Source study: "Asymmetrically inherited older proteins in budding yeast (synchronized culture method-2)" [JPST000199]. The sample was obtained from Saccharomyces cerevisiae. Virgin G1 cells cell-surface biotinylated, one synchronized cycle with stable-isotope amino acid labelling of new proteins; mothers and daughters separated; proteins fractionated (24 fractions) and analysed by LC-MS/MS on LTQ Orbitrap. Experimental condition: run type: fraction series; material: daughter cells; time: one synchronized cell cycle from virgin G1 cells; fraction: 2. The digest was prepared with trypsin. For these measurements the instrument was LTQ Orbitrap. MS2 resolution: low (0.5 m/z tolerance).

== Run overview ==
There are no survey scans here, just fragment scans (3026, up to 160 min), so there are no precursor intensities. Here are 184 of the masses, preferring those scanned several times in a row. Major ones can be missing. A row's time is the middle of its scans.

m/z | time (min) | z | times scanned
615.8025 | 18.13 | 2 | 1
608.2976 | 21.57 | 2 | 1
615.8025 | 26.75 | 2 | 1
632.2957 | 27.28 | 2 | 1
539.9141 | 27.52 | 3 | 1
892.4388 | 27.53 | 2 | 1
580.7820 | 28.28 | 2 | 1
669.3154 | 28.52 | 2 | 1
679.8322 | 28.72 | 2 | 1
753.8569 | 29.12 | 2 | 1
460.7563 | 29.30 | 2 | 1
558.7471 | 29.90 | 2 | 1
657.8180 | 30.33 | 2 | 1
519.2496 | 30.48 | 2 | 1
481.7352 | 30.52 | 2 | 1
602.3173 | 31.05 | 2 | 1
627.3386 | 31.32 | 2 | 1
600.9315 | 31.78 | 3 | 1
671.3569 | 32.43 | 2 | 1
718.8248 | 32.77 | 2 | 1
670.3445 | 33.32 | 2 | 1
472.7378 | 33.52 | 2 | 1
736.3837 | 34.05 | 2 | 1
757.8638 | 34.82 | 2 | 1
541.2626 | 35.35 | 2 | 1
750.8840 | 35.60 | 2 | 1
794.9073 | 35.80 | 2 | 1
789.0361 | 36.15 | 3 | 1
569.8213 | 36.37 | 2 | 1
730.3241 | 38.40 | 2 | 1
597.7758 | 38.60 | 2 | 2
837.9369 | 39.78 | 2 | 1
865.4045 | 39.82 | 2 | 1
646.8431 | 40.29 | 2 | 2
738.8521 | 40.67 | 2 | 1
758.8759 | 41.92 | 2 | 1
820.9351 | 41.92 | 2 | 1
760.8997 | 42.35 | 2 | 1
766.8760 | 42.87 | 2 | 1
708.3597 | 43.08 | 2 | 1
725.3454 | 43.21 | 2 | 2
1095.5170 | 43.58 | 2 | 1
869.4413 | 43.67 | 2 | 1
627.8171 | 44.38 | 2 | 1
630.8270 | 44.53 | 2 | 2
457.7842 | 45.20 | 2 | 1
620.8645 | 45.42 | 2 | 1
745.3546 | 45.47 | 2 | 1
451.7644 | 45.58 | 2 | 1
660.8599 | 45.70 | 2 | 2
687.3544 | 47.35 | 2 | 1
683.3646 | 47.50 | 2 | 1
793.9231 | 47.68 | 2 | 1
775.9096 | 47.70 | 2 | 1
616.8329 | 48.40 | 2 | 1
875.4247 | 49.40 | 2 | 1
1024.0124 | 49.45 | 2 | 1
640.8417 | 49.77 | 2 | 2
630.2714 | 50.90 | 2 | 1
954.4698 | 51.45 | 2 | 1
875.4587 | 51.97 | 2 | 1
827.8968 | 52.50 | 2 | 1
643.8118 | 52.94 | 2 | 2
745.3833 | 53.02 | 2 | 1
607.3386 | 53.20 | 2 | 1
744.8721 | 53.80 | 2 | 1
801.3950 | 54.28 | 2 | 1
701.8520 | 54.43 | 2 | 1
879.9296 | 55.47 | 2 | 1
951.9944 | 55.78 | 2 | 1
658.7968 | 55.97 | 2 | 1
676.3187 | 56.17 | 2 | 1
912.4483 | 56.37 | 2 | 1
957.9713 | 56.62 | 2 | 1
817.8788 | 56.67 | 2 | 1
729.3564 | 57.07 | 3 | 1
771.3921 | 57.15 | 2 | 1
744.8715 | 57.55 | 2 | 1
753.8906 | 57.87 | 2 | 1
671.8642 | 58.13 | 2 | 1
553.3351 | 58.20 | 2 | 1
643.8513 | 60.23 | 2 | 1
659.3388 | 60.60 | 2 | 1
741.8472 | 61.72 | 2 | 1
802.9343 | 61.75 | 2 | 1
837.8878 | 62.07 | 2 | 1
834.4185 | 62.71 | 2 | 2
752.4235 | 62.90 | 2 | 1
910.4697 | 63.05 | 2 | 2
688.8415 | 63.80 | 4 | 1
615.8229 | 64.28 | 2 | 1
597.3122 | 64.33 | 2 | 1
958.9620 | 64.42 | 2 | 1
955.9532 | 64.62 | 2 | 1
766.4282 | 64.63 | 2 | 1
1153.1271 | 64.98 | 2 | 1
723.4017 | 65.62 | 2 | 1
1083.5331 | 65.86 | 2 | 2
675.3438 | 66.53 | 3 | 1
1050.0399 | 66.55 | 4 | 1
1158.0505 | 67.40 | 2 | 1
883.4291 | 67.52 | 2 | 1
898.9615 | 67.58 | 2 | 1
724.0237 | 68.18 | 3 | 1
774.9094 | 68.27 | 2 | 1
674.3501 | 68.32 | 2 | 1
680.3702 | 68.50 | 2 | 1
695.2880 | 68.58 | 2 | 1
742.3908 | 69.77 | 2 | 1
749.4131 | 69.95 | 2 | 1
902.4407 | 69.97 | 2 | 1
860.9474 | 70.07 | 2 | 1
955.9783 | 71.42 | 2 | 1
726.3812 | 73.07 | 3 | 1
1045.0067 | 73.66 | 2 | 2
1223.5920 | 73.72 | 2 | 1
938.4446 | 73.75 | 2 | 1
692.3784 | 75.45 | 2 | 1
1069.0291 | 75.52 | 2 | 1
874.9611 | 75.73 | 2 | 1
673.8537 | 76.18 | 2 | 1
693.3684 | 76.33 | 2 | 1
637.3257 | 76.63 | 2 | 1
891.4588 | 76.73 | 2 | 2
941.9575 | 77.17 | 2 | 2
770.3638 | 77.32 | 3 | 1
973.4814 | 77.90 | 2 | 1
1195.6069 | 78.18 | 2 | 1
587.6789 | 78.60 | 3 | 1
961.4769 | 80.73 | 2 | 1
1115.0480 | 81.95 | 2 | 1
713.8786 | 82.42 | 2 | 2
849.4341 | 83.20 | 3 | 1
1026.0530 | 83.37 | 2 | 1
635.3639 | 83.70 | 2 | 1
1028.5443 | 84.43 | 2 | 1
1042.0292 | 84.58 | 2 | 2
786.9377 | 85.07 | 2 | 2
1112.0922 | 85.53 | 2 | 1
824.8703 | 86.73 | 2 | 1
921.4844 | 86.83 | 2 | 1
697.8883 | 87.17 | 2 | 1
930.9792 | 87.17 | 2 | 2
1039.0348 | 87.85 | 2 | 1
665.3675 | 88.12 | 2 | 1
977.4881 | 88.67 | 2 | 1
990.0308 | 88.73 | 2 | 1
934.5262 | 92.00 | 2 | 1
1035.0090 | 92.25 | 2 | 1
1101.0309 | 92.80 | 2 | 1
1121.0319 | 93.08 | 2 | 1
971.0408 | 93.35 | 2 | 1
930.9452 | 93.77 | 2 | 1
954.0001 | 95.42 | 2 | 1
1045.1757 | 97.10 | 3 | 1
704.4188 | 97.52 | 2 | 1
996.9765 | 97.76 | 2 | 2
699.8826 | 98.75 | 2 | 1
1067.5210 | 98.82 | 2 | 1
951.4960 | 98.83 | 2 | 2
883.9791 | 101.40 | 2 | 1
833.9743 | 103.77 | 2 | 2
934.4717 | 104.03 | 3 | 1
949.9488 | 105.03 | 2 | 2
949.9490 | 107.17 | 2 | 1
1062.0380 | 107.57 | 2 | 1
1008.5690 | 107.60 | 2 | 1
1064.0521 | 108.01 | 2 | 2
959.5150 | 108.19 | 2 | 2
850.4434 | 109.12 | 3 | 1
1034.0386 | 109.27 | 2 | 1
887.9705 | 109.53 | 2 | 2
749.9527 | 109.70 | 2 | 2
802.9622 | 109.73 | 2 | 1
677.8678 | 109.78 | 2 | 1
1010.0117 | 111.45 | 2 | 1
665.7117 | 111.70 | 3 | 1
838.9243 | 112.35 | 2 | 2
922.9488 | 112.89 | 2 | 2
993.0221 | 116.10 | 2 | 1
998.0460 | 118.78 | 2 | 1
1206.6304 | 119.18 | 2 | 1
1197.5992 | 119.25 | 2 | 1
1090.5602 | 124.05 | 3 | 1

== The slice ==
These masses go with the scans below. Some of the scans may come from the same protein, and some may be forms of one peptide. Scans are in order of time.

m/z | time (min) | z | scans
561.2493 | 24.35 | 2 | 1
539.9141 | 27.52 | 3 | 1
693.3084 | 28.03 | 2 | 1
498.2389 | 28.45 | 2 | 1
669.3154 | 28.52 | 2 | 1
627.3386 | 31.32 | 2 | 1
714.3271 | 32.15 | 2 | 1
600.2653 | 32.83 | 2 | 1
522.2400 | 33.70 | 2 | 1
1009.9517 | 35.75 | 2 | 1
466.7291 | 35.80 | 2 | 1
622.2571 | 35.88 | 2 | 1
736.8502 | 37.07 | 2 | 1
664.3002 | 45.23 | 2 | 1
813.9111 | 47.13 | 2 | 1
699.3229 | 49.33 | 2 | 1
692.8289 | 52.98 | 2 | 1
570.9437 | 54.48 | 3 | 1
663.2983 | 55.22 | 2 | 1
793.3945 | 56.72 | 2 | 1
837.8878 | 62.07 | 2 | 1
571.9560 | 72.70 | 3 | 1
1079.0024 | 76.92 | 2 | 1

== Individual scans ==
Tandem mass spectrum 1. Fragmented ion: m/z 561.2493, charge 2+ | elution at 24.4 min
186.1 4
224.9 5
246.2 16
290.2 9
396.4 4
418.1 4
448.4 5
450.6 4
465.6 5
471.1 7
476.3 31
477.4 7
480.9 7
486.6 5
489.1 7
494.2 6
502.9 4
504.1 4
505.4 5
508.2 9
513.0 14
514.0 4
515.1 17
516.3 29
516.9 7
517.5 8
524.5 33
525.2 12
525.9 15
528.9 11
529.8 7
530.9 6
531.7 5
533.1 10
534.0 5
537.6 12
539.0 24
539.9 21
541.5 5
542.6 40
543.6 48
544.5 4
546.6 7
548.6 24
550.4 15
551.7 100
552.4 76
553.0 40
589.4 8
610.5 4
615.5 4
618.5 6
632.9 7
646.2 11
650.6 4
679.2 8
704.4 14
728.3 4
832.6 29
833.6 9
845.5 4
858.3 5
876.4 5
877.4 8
Interpretation: C[+57.0215]EQDITEAR
Conf.: firm, 99%
Alternatives: nothing close
Source protein: Eisosome protein 1 (EIS1, Q05050)
Annotation: y2 at 246.2, b2 at 290.2, b3 at 418.1, y4 at 476.3, y4 isotope at 477.4, b4-18 at 515.1, b4 at 533.1, parent-18(2+) at 552.4, y5 at 589.4, b5 at 646.2, y6 at 704.4, b7-18 at 858.3, b7 at 876.4

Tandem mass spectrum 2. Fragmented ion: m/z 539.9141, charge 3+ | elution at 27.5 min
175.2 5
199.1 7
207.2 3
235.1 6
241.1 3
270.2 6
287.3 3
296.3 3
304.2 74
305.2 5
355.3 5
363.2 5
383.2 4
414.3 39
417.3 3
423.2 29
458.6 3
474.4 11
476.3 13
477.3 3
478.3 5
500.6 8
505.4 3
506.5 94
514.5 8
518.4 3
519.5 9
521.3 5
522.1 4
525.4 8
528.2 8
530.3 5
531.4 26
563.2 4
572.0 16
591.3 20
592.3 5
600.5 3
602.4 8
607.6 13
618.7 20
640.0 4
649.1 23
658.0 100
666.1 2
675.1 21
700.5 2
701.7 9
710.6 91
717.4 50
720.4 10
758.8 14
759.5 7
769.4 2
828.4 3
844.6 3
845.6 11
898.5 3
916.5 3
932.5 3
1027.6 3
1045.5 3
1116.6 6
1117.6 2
Interpretation: TPAIKEEEEDGDER
Conf.: firm, 99%
Alternatives: nothing close
Source protein: Glutamine sensor PIB2 (PIB2, P53191)
Annotation: y1 at 175.2, b2 at 199.1, b3 at 270.2, y5(2+) at 296.3, y2 at 304.2, b4 at 383.2, y4 at 476.3, y4 isotope at 477.3, y13(3+) at 506.5, b9(2+) at 514.5, b10(2+) at 572.0, y5 at 591.3, y5 isotope at 592.3, b11(2+) at 600.5, y10(2+) at 618.7, b12(2+) at 658.0, y11(2+) at 675.1, y12(2+) at 710.6, y6 at 720.4, y13(2+) at 758.8, b7 at 769.4, b8 at 898.5, b9 at 1027.6

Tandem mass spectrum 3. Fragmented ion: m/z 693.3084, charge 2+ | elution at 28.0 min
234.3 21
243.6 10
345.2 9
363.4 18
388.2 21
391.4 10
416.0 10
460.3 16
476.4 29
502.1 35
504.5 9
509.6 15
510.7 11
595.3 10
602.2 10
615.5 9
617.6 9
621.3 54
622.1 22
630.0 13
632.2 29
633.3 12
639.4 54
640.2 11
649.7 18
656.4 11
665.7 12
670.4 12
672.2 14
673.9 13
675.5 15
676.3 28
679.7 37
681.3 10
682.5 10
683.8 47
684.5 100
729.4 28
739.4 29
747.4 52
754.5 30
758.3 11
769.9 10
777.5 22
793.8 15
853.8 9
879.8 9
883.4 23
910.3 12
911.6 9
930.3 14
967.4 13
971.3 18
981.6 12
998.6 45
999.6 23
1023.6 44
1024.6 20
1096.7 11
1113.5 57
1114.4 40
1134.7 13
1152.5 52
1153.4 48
Interpretation: SGKDDEDYIESK
Conf.: firm, 99%
Alternatives: nothing close
Source protein: Proteasome activator BLM10 (BLM10, P43583)
Annotation: y2 at 234.3, y3-18 at 345.2, y3 at 363.4, b4 at 388.2, y4 at 476.4, y10(2+) at 621.3, b6 at 632.2, b6 isotope at 633.3, y5 at 639.4, y5 isotope at 640.2, parent-18(2+) at 684.5, b7-18 at 729.4, b7 at 747.4, y6 at 754.5, y7 at 883.4, b8 at 910.3, y8 at 998.6, y8 isotope at 999.6, b9 at 1023.6, b9 isotope at 1024.6, y9 at 1113.5, y9 isotope at 1114.4, b10-18 at 1134.7, b10 at 1152.5, b10 isotope at 1153.4

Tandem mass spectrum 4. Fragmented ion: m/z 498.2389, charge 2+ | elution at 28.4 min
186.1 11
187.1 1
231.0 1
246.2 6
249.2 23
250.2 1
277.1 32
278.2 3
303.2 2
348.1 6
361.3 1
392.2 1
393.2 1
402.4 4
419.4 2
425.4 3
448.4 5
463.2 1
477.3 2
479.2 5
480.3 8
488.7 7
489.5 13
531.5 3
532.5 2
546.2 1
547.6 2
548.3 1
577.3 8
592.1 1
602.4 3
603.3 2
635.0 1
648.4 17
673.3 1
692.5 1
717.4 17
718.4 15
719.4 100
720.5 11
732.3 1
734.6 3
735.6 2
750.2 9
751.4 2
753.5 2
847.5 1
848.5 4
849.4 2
Interpretation: FEAAESDVK
Conf.: firm, 99%
Alternatives: nothing close
Source protein: Cell division control protein 3 (CDC3, P32457)
Annotation: y2 at 246.2, a2 at 249.2, b2 at 277.1, b3 at 348.1, y4 at 448.4, parent-18(2+) at 489.5, y5 at 577.3, y6 at 648.4, y7 at 719.4, y7 isotope at 720.5, b7 at 750.2, b7 isotope at 751.4

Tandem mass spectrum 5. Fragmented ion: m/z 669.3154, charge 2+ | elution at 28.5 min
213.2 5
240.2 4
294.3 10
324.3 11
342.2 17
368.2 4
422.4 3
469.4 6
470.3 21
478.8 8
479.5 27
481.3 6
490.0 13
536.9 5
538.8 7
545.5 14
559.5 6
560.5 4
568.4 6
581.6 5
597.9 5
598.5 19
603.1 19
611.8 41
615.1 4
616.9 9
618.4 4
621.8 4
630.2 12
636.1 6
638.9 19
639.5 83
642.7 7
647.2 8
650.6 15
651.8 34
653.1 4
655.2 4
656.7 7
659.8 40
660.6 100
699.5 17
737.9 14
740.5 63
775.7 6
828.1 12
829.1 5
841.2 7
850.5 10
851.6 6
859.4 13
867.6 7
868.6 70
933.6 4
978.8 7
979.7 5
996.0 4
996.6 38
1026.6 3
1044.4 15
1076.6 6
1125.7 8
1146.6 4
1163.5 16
Interpretation: DPEQQTC[+57.0215]GQLR[+6.0201]
Conf.: firm, 99%
Alternatives: nothing close
Source protein: Cell division control protein 1 (CDC1, P40986)
Annotation: b2 at 213.2, y2 at 294.3, b3-18 at 324.3, b3 at 342.2, y3 at 422.4, b4 at 470.3, y4 at 479.5, y8-18(2+) at 490.0, b5 at 598.5, y10-18(2+) at 603.1, y10(2+) at 611.8, y5 at 639.5, parent-18(2+) at 660.6, b6 at 699.5, y6 at 740.5, y7-18 at 850.5, b7 at 859.4, y7 at 868.6, y8 at 996.6, b9-18 at 1026.6, b9 at 1044.4, y9 at 1125.7

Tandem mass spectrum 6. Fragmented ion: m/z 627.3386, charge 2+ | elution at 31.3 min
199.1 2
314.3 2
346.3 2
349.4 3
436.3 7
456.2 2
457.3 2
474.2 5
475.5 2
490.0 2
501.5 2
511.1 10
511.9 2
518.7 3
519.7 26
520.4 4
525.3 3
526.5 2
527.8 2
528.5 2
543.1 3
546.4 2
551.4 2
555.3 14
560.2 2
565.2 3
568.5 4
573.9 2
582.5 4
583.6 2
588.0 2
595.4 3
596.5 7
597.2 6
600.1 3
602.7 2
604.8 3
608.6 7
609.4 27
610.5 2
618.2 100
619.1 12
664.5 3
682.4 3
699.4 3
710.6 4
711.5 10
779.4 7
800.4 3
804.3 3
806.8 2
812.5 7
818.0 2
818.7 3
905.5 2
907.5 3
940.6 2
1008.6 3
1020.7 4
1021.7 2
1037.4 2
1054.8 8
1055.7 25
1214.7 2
Interpretation: VVDQTGVLSDSK[+6.0201]
Conf.: firm, 99%
Alternatives: nothing close
Source protein: Ubiquitin carboxyl-terminal hydrolase 2 (UBP2, Q01476)
Annotation: b2 at 199.1, b3 at 314.3, y10-18(2+) or y10-17(2+) at 519.7, b5-18 at 525.3, y10(2+) at 528.5, y5 at 555.3, parent-18(2+) at 618.2, b7-17 at 682.4, b7 at 699.4, y7 at 711.5, y9 at 940.6, y10 at 1055.7

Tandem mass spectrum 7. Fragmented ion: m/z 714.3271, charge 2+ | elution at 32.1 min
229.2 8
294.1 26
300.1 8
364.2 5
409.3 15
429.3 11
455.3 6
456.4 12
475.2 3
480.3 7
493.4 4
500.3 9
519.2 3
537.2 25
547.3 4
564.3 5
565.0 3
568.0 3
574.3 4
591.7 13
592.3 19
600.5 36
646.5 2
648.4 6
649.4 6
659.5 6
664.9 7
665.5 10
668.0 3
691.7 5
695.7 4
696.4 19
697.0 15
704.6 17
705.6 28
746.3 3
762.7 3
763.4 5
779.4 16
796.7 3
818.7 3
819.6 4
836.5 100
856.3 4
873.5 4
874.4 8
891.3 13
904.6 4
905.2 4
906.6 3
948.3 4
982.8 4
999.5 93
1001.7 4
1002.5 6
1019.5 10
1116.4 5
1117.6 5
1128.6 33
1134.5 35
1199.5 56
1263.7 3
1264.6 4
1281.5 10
Interpretation: VEAEYGNQGADFK
Conf.: firm, 99%
Alternatives: nothing close
Source protein: Cytosolic neutral trehalase (NTH1, P32356)
Annotation: b2 at 229.2, y2 at 294.1, b3 at 300.1, y3 at 409.3, b4 at 429.3, y4 at 480.3, y9(2+) at 500.3, y5-18 at 519.2, y5 at 537.2, a5 at 564.3, y10(2+) at 565.0, b5-18 at 574.3, b5 at 592.3, y11(2+) at 600.5, y6-17 at 648.4, y12(2+) at 664.9, y6 at 665.5, parent-18(2+) at 705.6, b7-17 at 746.3, b7 at 763.4, y7 at 779.4, y8 at 836.5, b8-18 at 873.5, b8-17 at 874.4, b8 at 891.3, b9 at 948.3, y9 at 999.5, b10-17 at 1002.5, b10 at 1019.5, b11-18 at 1116.4, y10 at 1128.6, b11 at 1134.5, y11 at 1199.5, b12-17 at 1264.6, b12 at 1281.5

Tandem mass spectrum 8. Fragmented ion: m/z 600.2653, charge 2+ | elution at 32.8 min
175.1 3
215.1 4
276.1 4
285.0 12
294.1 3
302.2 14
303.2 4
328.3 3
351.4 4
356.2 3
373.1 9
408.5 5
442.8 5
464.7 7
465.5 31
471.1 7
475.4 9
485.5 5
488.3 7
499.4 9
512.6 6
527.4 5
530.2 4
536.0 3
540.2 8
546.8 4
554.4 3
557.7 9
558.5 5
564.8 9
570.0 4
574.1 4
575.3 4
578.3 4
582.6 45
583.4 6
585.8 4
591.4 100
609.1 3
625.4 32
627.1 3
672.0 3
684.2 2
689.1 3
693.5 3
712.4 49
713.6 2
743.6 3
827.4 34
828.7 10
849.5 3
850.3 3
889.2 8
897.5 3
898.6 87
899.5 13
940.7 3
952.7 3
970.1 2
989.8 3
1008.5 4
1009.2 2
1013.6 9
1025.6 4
Interpretation: WDADSC[+57.0215]GGGLR[+6.0201]
Conf.: firm, 99%
Alternatives: nothing close
Source protein: Mannan endo-1,6-alpha-mannosidase DCW1 (DCW1, P36091)
Annotation: b2 at 302.2, y3 at 351.4, b3 at 373.1, y4 at 408.5, y5 at 465.5, b4 at 488.3, b5 at 575.3, parent-18(2+) at 591.4, y6 at 625.4, y7 at 712.4, y7 isotope at 713.6, y8 at 827.4, b8 at 849.5, y9 at 898.6, y9 isotope at 899.5, y10 at 1013.6

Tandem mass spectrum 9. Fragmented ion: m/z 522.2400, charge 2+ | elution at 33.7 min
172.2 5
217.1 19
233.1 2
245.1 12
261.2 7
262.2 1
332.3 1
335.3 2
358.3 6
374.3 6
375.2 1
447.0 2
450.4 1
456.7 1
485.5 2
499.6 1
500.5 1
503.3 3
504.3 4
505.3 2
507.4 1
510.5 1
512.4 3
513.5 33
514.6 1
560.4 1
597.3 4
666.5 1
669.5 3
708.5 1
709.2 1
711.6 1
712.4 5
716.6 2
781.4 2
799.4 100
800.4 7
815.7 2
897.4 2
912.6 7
Interpretation: MISDFDTSK
Conf.: firm, 99%
Alternatives: nothing close
Source protein: NAD-specific glutamate dehydrogenase (GDH2, P33327)
Annotation: a2 or y2-17 at 217.1, b2 at 245.1, y3 at 335.3, parent-18(2+) at 513.5, y5 at 597.3, y6 at 712.4, y7 at 799.4, y7 isotope at 800.4, b8 at 897.4, y8 at 912.6

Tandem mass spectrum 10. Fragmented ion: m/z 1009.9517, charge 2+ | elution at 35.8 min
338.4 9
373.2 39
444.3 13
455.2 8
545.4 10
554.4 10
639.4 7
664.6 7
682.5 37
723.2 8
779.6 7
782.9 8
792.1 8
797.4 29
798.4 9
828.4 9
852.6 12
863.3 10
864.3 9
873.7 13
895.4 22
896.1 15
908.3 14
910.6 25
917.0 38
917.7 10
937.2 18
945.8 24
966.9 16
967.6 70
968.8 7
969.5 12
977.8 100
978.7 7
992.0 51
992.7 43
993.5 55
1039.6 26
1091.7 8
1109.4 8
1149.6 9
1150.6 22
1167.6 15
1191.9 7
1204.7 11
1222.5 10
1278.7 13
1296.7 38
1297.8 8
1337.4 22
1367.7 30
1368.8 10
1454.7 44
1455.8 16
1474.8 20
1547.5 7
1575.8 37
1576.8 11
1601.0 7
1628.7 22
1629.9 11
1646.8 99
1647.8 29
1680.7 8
Interpretation: GESYQSAEQEIDHTAPEK
Conf.: firm, 99%
Alternatives: nothing close
Source protein: Uncharacterized protein YLR257W (YLR257W, Q06146)
Annotation: y3 at 373.2, y4 at 444.3, y5 at 545.4, y6-18 at 664.6, y6 at 682.5, y14-18(2+) at 782.9, y14(2+) at 792.1, y7 at 797.4, y7 isotope at 798.4, b8 at 852.6, y15(2+) at 873.7, y8 at 910.6, y16(2+) at 917.0, y9 at 1039.6, b10 at 1109.4, y10-18 at 1149.6, y10-17 at 1150.6, y10 at 1167.6, b11-18 at 1204.7, b11 at 1222.5, y11-18 at 1278.7, y11 at 1296.7, y11 isotope at 1297.8, y12 at 1367.7, y12 isotope at 1368.8, y13 at 1454.7, y13 isotope at 1455.8, b13 at 1474.8, b14 at 1575.8, b14 isotope at 1576.8, b15-18 at 1628.7, b15-18 isotope at 1629.9, b15 at 1646.8, b15 isotope at 1647.8

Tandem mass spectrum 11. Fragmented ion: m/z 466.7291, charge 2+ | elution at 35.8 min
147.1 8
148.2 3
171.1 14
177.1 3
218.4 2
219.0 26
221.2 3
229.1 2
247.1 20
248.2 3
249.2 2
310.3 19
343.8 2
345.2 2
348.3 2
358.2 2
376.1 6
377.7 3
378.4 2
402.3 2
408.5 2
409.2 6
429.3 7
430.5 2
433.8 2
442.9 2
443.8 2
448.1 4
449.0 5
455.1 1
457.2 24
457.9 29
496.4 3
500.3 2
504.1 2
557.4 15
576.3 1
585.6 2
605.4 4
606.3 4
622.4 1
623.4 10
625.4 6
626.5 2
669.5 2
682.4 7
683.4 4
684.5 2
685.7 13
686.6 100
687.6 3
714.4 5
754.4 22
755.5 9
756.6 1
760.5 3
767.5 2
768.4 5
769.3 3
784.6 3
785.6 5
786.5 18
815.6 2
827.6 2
Interpretation: DMEQLYK[+6.0201]
Conf.: good, 95%
Alternatives: nothing close
Source protein: NADPH-dependent alpha-keto amide reductase (YDL124W, Q07551)
Annotation: a2 at 219.0, b2 at 247.1, b3 at 376.1, y6(2+) at 409.2, y3 at 429.3, y3 isotope at 430.5, parent-18(2+) at 457.9, b4 at 504.1, y4 at 557.4, y5 at 686.6, y5 isotope at 687.6

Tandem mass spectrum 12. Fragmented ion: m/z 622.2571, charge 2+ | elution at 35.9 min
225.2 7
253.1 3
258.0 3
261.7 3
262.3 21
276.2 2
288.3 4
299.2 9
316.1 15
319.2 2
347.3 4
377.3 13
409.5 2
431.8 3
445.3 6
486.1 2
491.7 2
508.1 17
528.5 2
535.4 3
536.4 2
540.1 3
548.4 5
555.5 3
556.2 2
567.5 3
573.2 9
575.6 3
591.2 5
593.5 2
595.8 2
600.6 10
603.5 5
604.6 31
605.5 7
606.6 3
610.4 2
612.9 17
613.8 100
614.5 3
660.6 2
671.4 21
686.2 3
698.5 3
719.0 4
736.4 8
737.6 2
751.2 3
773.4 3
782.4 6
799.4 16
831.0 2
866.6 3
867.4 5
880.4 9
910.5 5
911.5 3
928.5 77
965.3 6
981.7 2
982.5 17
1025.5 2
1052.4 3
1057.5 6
Interpretation: WEEQYMDSR
Conf.: firm, 99%
Alternatives: nothing close
Source protein: Ribonuclease H2 subunit A (RNH201, P53942)
Annotation: y2 at 262.3, a2 at 288.3, b2-17 at 299.2, b2 at 316.1, y3 at 377.3, b3 at 445.3, y4 at 508.1, b4-17 at 556.2, b4 at 573.2, y5 at 671.4, b5 at 736.4, b5 isotope at 737.6, y6-17 at 782.4, y6 at 799.4, b6 at 867.4, y7-18 at 910.5, y7 at 928.5, b7 at 982.5, b8-17 at 1052.4, y8 at 1057.5

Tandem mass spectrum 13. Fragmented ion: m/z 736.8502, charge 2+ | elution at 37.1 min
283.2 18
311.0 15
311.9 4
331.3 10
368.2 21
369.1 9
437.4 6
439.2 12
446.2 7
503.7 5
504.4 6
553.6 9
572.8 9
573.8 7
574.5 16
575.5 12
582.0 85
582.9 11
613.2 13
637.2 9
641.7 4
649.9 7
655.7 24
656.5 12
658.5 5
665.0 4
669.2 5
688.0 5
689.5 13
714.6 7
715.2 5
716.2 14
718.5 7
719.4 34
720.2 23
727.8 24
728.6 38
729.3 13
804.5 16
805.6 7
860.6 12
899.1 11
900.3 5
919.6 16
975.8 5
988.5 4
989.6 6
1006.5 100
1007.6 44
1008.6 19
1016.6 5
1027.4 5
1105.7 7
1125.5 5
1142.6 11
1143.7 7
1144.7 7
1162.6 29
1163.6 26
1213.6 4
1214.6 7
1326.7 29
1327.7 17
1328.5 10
Interpretation: YFGVSDDDKDAIK
Conf.: firm, 99%
Alternatives: nothing close
Source protein: Protein AIR2 (AIR2, Q12476)
Annotation: a2 at 283.2, b2 at 311.0, y3 at 331.3, b3 at 368.2, a4 at 439.2, y4 at 446.2, y10(2+) at 553.6, y5 at 574.5, y11(2+) at 582.0, y12(2+) at 655.7, b6 at 669.2, y6 at 689.5, parent-18(2+) at 727.8, y7 at 804.5, y7 isotope at 805.6, y8 at 919.6, y9-18 at 988.5, y9-17 at 989.6, y9 at 1006.5, y9 isotope at 1007.6, b9 at 1027.4, y10 at 1105.7, b10-17 at 1125.5, b10 at 1142.6, b10 isotope at 1143.7, y11-18 at 1144.7, y11 at 1162.6, y11 isotope at 1163.6, b11 at 1213.6, b12 at 1326.7, b12 isotope at 1327.7

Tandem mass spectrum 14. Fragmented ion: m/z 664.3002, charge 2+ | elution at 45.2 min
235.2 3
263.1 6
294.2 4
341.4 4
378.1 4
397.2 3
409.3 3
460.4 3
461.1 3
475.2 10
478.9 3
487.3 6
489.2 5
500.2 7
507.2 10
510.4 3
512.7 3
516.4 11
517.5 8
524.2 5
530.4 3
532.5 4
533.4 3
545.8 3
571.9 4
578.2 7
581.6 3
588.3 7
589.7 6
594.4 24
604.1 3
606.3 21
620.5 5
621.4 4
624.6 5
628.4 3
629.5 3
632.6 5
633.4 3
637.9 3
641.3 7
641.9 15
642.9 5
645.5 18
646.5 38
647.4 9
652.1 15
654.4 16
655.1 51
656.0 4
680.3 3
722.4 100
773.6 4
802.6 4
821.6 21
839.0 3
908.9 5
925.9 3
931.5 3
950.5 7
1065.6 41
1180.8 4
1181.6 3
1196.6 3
Interpretation: MMDEVPSEYVK
Conf.: firm, 99%
Alternatives: nothing close
Source protein: Probable GTPase-activating protein GYL1 (GYL1, Q04322)
Annotation: a2 at 235.2, b2 at 263.1, y3 at 409.3, b4-18 at 489.2, b4 at 507.2, b5-18 at 588.3, b5 at 606.3, parent-18(2+) at 655.1, y6 at 722.4, y7 at 821.6, y8 at 950.5, y9 at 1065.6, y10 at 1196.6

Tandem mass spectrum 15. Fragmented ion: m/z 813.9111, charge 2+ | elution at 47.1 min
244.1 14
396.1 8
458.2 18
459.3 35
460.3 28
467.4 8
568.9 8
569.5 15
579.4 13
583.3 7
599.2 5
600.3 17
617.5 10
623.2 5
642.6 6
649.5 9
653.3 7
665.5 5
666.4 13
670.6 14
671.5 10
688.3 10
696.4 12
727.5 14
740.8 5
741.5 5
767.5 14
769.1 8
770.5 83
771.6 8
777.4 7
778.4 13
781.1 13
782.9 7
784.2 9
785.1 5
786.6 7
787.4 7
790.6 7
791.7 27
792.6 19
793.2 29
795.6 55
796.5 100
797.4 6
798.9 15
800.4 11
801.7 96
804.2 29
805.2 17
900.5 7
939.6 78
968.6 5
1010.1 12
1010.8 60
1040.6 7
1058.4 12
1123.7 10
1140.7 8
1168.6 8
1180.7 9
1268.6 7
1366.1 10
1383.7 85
Interpretation: FGQNGIAPDGTPIDPK
Conf.: firm, 99%
Alternatives: nothing close
Source protein: UPF0357 protein YCL012C (YCL012C, Q8J0M4)
Annotation: y2 at 244.1, y5 at 569.5, b6-17 at 600.3, b6 at 617.5, y6 at 670.6, b7 at 688.3, y7 at 727.5, y15(2+) at 740.8, b8-18 at 767.5, b9 at 900.5, y9 at 939.6, y10 at 1010.8, b11-18 at 1040.6, b11 at 1058.4, y11 at 1123.7, y12 at 1180.7, b13 at 1268.6, b14 at 1383.7

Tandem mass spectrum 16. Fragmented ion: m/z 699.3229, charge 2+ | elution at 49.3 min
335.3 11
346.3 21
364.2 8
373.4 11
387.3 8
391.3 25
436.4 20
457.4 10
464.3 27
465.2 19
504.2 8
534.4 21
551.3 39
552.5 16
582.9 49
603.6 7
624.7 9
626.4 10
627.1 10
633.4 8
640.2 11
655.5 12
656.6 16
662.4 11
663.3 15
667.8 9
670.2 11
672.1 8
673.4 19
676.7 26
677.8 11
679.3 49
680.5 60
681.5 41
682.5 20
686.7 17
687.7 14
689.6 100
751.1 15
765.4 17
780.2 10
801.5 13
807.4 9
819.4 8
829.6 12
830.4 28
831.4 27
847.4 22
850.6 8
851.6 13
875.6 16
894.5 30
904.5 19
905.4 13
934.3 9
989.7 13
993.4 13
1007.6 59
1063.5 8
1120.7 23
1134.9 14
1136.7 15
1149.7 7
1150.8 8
Interpretation: NYIIEDVSEC[+57.0215]R
Conf.: firm, 99%
Alternatives: nothing close
Source protein: RNA polymerase II-associated protein RBA50 (RBA50, Q04418)
Annotation: y2 at 335.3, b3 at 391.3, y3 at 464.3, b4 or y8(2+) at 504.2, y4 at 551.3, y6 at 765.4, b7-18 at 829.6, b7-17 at 830.4, b7 at 847.4, y7 at 894.5, y8 at 1007.6, b9 at 1063.5, y9 at 1120.7

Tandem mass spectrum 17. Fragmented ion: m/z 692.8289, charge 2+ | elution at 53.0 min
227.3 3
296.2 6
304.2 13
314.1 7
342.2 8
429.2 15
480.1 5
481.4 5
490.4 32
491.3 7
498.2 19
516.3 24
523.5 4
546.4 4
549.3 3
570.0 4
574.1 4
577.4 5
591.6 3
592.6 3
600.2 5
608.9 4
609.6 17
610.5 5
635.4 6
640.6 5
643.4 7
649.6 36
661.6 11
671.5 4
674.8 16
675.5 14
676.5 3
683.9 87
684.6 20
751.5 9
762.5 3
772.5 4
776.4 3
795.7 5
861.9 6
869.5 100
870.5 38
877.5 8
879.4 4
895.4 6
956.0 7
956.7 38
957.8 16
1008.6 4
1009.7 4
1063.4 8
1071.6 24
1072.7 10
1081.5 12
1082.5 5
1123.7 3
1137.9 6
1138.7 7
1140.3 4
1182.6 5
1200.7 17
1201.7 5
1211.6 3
Interpretation: SPEDSPYLWER[+6.0201]
Conf.: firm, 99%
Alternatives: nothing close
Source protein: Glycogen debranching enzyme (GDB1, Q06625)
Annotation: b3-18 at 296.2, b3 at 314.1, b4 at 429.2, b5-18 at 498.2, b5 at 516.3, y4 at 609.6, y4 isotope at 610.5, y10(2+) at 649.6, parent-18(2+) at 683.9, y5 at 772.5, b7 at 776.4, y6 at 869.5, y6 isotope at 870.5, y7 at 956.7, y7 isotope at 957.8, y8 at 1071.6, y8 isotope at 1072.7, y9-18 at 1182.6, y9 at 1200.7, y9 isotope at 1201.7

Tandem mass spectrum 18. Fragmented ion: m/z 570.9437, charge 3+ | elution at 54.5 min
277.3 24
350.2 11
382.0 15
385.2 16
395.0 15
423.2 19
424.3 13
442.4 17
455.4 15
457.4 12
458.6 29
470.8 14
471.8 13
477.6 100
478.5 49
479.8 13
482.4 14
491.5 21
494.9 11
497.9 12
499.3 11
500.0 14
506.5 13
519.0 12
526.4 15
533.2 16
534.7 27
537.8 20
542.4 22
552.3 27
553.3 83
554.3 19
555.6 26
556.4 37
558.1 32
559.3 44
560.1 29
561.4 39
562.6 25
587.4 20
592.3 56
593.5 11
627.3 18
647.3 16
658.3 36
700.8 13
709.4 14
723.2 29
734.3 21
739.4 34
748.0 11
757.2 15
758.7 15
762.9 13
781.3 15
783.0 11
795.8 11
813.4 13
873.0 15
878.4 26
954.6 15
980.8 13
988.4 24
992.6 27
Interpretation: SEVAAEAVC[+57.0215]AMNPDLK[+6.0201]
Conf.: firm, 99%
Alternatives: nothing close
Source protein: Ubiquitin-activating enzyme E1 1 (UBA1, P22515)
Annotation: y8(2+) at 477.6, b10(2+) at 494.9, b6 at 587.4, y5 at 592.3, y5 isotope at 593.5, y11(2+) at 627.3, b7 at 658.3, y6 or b14(2+) at 723.2, y14(2+) at 748.0, b8 at 757.2, y8 at 954.6, b10 at 988.4

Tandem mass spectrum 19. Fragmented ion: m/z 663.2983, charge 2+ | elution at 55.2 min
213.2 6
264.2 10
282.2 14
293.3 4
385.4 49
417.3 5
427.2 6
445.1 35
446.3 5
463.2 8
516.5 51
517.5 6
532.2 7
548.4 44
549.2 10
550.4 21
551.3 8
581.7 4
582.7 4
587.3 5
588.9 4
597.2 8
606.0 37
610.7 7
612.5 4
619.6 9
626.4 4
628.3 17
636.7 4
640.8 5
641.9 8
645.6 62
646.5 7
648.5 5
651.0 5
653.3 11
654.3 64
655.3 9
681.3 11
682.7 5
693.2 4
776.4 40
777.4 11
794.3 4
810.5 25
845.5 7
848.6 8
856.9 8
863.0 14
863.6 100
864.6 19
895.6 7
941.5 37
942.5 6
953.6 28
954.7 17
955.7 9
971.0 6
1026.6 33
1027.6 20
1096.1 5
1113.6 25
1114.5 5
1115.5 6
Interpretation: DPSYSMEMPIR
Conf.: firm, 99%
Alternatives: nothing close
Source protein: Trafficking protein particle complex subunit 23 (TRS23, Q03784)
Annotation: b2 at 213.2, b3-18 at 282.2, y3 at 385.4, b4-18 at 445.1, b4-18 isotope at 446.3, b4 at 463.2, y4 at 516.5, y4 isotope at 517.5, b5-18 at 532.2, b5 at 550.4, b5 isotope at 551.3, y10(2+) at 606.0, y5 at 645.6, y5 isotope at 646.5, parent-18(2+) at 654.3, b6 at 681.3, y6 at 776.4, y6 isotope at 777.4, b7 at 810.5, y7-18 at 845.5, y7 at 863.6, y7 isotope at 864.6, b8 at 941.5, b8 isotope at 942.5, y8 at 1026.6, y8 isotope at 1027.6, y9 at 1113.6, y9 isotope at 1114.5

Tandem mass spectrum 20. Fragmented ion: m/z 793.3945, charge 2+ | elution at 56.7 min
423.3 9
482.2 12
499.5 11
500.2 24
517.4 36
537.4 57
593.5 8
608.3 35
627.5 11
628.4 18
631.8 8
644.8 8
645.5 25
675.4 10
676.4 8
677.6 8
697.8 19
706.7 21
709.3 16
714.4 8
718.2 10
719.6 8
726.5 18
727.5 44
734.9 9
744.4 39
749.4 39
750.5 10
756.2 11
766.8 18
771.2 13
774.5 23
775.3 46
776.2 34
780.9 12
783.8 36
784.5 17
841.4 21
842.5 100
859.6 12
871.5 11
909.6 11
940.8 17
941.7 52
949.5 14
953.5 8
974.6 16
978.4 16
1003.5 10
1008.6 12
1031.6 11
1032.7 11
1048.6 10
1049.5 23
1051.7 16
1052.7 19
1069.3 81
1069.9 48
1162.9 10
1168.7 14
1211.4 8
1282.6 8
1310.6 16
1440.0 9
Interpretation: SSENVQVDLANFEK[+6.0201]
Conf.: firm, 99%
Alternatives: nothing close
Source protein: 5'-3' exoribonuclease 1 (XRN1, P22147)
Annotation: b5-17 at 500.2, b5 at 517.4, b6-18 at 627.5, b6-17 at 628.4, b6 at 645.5, y12(2+) at 706.7, b7-18 at 726.5, y6 at 727.5, b7 at 744.4, parent-18(2+) at 784.5, b8-18 at 841.4, y7 at 842.5, b8 at 859.6, y8 at 941.7, y9-18 at 1051.7, y9-17 at 1052.7, y9 at 1069.9, y10 at 1168.7, y11 at 1282.6

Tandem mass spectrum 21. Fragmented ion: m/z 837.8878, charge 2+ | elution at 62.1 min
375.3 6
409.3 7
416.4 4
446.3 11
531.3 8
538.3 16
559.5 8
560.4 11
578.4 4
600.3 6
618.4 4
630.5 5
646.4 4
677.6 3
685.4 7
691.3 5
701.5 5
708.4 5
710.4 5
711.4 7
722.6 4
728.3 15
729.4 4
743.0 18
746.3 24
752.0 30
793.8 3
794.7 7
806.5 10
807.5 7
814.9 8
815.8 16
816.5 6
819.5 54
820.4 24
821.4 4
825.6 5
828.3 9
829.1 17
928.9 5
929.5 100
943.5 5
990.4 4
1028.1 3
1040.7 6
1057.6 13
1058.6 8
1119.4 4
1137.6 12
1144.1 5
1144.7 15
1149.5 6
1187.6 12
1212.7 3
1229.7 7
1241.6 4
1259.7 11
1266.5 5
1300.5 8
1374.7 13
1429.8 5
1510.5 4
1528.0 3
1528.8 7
Interpretation: TAQDDSQPFFEYVK
Conf.: firm, 99%
Alternatives: nothing close
Source protein: NADPH-dependent alpha-keto amide reductase (YDL124W, Q07551)
Annotation: y3 at 409.3, b5 at 531.3, y4 at 538.3, b6-18 at 600.3, b6 at 618.4, y10(2+) at 630.5, y5 at 685.4, b7-18 at 728.3, y12-18(2+) at 743.0, b7 at 746.3, y12(2+) at 752.0, parent-18(2+) at 829.1, y7 at 929.5, b9 at 990.4, y8-17 at 1040.7, y8 at 1057.6, y8 isotope at 1058.6, b10-18 at 1119.4, b10 at 1137.6, y9 at 1144.7, y10-18 at 1241.6, y10 at 1259.7, b11 at 1266.5, y11 at 1374.7, b13 at 1528.8

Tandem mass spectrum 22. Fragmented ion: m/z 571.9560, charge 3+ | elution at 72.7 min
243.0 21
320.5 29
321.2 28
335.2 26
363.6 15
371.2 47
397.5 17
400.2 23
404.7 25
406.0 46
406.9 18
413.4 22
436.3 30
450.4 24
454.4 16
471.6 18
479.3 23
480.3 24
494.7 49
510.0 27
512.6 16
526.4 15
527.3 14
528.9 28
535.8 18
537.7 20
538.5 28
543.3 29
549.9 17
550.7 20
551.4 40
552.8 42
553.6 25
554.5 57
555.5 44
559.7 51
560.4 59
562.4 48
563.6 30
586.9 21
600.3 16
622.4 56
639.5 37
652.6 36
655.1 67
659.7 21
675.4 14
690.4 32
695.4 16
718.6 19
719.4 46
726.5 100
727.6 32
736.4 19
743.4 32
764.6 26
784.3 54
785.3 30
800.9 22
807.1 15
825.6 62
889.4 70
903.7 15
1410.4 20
Interpretation: IEDIEGTMVSNLAGMK[+6.0201]
Conf.: firm, 98%
Alternatives: nothing close
Source protein: Glucose-6-phosphate 1-epimerase (YMR099C, Q03161)
Annotation: y6(2+) at 320.5, y8(2+) at 413.4, b8-18(2+) at 436.3, b4 at 471.6, b9(2+) at 494.7, b10(2+) at 538.5, b5 at 600.3, y12(2+) at 622.4, y6 at 639.5, y7 at 726.5, y7 isotope at 727.6, y14(2+) at 736.4, y15(2+) at 800.9, y8 at 825.6, b8 at 889.4

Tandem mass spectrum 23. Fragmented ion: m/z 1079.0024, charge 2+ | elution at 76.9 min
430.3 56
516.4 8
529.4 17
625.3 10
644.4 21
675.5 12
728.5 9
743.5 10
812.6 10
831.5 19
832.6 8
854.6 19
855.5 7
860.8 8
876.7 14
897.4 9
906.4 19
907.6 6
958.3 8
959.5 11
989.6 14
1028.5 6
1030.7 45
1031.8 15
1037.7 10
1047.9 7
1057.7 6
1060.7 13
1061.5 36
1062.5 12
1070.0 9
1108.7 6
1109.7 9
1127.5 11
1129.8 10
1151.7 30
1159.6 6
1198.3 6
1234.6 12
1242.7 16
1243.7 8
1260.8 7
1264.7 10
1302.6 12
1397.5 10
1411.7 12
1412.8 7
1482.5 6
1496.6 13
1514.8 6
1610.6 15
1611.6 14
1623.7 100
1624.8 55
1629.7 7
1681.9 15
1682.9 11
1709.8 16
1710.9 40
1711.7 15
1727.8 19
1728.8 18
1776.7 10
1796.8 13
Interpretation: QNYQPDFINMYVDVPGEK
Conf.: firm, 99%
Alternatives: nothing close
Source protein: Mitochondrial import inner membrane translocase subunit TIM21 (TIM21, P53220)
Annotation: y4 at 430.3, y5 at 529.4, y6 at 644.4, y7 at 743.5, y14(2+) at 812.6, y15(2+) at 876.7, y8 at 906.4, y8 isotope at 907.6, y16(2+) at 958.3, b8-17 at 989.6, y9 at 1037.7, parent-18(2+) at 1070.0, y10 at 1151.7, b10-17 at 1234.6, y11 at 1264.7, b11-17 at 1397.5, y12 at 1411.7, y12 isotope at 1412.8, b13-18 at 1610.6, b13-18 isotope at 1611.6, y14 at 1623.7, y14 isotope at 1624.8, b14-18 at 1709.8, b14-17 at 1710.9, b14-17 isotope at 1711.7, b14 at 1727.8, b14 isotope at 1728.8

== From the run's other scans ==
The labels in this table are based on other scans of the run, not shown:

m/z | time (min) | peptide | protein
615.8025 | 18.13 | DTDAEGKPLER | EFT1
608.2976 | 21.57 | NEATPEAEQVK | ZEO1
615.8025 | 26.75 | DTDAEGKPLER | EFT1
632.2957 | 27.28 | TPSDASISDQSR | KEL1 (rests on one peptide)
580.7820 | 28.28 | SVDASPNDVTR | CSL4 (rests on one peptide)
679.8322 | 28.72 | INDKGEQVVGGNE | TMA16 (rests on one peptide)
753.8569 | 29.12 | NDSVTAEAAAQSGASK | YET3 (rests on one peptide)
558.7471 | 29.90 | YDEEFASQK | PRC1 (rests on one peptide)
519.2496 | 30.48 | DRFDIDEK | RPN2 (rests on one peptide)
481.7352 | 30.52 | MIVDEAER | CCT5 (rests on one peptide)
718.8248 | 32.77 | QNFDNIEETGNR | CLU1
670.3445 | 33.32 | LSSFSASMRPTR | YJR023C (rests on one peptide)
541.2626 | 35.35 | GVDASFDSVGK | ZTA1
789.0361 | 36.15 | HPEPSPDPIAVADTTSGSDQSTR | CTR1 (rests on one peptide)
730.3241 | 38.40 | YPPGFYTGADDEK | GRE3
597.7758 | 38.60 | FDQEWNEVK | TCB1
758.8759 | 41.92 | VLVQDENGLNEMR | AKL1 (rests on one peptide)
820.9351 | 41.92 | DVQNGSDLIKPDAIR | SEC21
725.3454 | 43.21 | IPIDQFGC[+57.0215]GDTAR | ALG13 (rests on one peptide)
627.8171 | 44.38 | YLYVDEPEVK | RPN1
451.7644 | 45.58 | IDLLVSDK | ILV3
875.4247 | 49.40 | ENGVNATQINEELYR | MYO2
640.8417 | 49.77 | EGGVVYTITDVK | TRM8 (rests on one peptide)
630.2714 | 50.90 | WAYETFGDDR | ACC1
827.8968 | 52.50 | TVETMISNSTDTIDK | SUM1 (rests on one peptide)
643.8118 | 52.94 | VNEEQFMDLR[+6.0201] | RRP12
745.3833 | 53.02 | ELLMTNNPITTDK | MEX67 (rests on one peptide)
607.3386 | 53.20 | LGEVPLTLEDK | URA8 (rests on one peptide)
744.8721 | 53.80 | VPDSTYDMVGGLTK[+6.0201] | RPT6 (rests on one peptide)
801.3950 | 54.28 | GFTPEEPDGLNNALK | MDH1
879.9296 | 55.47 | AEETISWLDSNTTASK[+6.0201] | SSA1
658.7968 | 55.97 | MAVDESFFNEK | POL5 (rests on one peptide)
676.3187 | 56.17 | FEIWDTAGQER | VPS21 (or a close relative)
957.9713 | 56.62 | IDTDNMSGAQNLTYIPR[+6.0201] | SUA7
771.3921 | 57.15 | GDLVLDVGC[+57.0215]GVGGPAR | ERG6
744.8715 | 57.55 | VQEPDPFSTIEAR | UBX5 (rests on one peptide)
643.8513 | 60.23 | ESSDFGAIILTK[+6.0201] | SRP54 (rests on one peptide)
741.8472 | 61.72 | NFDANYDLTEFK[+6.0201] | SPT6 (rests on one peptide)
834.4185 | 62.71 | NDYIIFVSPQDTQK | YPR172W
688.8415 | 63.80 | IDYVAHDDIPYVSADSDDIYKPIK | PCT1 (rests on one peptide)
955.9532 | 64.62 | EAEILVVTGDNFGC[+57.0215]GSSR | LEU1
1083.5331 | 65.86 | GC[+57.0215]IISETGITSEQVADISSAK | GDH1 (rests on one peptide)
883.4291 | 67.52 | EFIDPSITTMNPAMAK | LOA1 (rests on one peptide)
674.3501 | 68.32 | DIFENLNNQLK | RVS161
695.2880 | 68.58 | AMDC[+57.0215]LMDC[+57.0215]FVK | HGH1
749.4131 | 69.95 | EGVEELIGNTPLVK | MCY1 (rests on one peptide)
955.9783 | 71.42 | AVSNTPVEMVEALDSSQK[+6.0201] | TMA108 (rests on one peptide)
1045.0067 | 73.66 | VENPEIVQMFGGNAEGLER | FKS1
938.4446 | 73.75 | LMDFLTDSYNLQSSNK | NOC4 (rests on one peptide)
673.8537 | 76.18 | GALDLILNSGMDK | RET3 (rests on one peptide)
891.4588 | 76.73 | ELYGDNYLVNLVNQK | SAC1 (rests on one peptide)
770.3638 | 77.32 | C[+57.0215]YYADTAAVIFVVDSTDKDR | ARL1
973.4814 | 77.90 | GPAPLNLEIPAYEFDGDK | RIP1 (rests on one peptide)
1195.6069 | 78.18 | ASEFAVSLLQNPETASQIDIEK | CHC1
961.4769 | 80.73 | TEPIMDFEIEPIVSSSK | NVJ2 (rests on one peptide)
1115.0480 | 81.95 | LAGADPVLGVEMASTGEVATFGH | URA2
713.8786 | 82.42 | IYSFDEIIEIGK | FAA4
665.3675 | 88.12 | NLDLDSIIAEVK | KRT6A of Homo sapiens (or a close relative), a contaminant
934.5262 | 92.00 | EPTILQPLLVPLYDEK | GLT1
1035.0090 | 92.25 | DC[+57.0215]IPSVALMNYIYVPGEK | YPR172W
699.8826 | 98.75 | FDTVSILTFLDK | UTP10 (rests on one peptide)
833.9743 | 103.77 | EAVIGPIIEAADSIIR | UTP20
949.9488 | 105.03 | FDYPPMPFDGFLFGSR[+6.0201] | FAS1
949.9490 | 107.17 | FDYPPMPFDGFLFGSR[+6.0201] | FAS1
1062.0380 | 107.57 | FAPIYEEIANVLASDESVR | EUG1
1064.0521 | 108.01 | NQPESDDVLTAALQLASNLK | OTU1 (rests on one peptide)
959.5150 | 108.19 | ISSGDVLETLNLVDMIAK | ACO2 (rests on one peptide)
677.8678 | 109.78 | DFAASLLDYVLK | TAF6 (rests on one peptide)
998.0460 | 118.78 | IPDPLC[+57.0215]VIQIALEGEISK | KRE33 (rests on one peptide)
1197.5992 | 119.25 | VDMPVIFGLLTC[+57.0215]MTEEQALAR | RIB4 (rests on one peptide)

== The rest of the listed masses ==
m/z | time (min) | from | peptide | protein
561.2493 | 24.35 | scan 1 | C[+57.0215]EQDITEAR | EIS1
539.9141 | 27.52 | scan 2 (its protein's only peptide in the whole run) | TPAIKEEEEDGDER | PIB2 (rests on one peptide)
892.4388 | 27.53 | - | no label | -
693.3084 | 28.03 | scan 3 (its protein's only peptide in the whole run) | SGKDDEDYIESK | BLM10 (rests on one peptide)
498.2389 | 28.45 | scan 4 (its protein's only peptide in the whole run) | FEAAESDVK | CDC3 (rests on one peptide)
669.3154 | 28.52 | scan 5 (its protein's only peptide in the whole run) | DPEQQTC[+57.0215]GQLR[+6.0201] | CDC1 (rests on one peptide)
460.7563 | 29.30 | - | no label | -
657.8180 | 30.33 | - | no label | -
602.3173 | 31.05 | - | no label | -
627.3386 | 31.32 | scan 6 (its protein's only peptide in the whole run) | VVDQTGVLSDSK[+6.0201] | UBP2 (rests on one peptide)
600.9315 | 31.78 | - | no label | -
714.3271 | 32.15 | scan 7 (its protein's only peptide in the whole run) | VEAEYGNQGADFK | NTH1 (rests on one peptide)
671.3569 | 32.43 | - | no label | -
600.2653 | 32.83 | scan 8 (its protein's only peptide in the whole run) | WDADSC[+57.0215]GGGLR[+6.0201] | DCW1 (rests on one peptide)
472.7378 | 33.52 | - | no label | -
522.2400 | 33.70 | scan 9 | MISDFDTSK | GDH2
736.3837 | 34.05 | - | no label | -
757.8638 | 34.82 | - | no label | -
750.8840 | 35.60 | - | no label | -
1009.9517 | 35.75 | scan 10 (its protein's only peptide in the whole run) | GESYQSAEQEIDHTAPEK | YLR257W (rests on one peptide)
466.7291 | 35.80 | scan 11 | DMEQLYK[+6.0201] | YDL124W
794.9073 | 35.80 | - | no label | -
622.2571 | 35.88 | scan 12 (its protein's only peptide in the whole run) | WEEQYMDSR | RNH201 (rests on one peptide)
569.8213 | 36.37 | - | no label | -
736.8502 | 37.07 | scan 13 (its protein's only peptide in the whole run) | YFGVSDDDKDAIK | AIR2 (rests on one peptide)
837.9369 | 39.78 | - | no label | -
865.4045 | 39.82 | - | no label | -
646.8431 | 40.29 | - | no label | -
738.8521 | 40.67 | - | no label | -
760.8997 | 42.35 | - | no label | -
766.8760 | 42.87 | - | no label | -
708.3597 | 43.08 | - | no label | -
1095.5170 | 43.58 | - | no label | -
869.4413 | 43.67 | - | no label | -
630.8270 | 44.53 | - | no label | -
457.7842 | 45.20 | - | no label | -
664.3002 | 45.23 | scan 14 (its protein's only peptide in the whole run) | MMDEVPSEYVK | GYL1 (rests on one peptide)
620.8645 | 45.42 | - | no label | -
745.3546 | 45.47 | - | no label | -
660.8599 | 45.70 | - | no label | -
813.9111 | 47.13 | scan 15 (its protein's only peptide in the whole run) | FGQNGIAPDGTPIDPK | YCL012C (rests on one peptide)
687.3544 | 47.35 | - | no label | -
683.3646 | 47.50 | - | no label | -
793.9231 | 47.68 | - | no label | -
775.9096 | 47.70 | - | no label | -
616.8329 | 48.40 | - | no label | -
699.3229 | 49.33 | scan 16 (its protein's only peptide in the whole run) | NYIIEDVSEC[+57.0215]R | RBA50 (rests on one peptide)
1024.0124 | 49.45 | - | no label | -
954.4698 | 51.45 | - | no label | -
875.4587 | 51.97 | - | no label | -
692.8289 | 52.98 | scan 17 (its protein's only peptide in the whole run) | SPEDSPYLWER[+6.0201] | GDB1 (rests on one peptide)
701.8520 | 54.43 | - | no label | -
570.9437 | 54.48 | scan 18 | SEVAAEAVC[+57.0215]AMNPDLK[+6.0201] | UBA1
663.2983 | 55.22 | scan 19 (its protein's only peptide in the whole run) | DPSYSMEMPIR | TRS23 (rests on one peptide)
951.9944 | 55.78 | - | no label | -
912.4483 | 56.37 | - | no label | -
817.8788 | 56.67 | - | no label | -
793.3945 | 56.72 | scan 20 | SSENVQVDLANFEK[+6.0201] | XRN1
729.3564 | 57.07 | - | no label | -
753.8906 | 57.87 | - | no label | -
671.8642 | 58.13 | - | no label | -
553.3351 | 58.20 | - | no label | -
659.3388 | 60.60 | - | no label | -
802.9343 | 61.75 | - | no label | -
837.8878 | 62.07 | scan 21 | TAQDDSQPFFEYVK | YDL124W
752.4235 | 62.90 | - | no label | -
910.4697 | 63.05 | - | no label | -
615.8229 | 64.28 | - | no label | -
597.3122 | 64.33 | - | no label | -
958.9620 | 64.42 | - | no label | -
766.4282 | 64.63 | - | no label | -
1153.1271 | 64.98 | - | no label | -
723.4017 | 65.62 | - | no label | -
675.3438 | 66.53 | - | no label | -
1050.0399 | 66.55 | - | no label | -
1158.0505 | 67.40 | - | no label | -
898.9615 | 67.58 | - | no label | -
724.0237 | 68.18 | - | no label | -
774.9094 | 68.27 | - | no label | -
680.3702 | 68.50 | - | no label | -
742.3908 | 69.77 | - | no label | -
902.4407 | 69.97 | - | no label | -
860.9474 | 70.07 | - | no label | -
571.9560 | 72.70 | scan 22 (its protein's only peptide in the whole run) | IEDIEGTMVSNLAGMK[+6.0201] | YMR099C (rests on one peptide)
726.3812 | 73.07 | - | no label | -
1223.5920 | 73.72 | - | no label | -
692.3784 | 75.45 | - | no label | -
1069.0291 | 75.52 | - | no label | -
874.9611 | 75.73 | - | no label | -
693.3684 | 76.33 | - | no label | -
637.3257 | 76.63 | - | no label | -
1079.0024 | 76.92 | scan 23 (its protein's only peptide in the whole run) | QNYQPDFINMYVDVPGEK | TIM21 (rests on one peptide)
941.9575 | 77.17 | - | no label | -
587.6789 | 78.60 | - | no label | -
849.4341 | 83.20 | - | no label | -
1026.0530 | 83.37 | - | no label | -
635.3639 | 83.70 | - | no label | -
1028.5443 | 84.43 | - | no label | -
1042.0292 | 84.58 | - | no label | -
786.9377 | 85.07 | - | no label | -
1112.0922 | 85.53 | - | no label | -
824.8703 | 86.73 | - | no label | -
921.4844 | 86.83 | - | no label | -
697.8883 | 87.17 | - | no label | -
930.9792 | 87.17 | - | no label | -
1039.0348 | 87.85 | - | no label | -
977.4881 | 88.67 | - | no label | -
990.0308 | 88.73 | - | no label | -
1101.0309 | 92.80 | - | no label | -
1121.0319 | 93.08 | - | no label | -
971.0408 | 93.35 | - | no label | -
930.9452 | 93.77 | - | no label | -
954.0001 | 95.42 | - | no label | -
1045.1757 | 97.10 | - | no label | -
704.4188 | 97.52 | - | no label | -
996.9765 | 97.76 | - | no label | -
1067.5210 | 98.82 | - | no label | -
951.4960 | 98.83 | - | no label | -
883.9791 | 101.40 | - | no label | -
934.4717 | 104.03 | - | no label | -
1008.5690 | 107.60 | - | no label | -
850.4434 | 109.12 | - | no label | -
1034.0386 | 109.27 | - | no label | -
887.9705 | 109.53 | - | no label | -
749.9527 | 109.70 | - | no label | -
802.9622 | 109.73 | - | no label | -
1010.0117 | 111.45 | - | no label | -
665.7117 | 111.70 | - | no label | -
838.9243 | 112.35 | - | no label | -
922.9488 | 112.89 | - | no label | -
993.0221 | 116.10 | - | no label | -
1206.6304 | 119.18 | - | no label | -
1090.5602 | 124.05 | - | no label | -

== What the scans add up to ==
- Scans 11 and 21: 2 peptides of NADPH-dependent alpha-keto amide reductase (YDL124W, Q07551). These scans cover residues 141-147 and 217-230 of its 312 residues.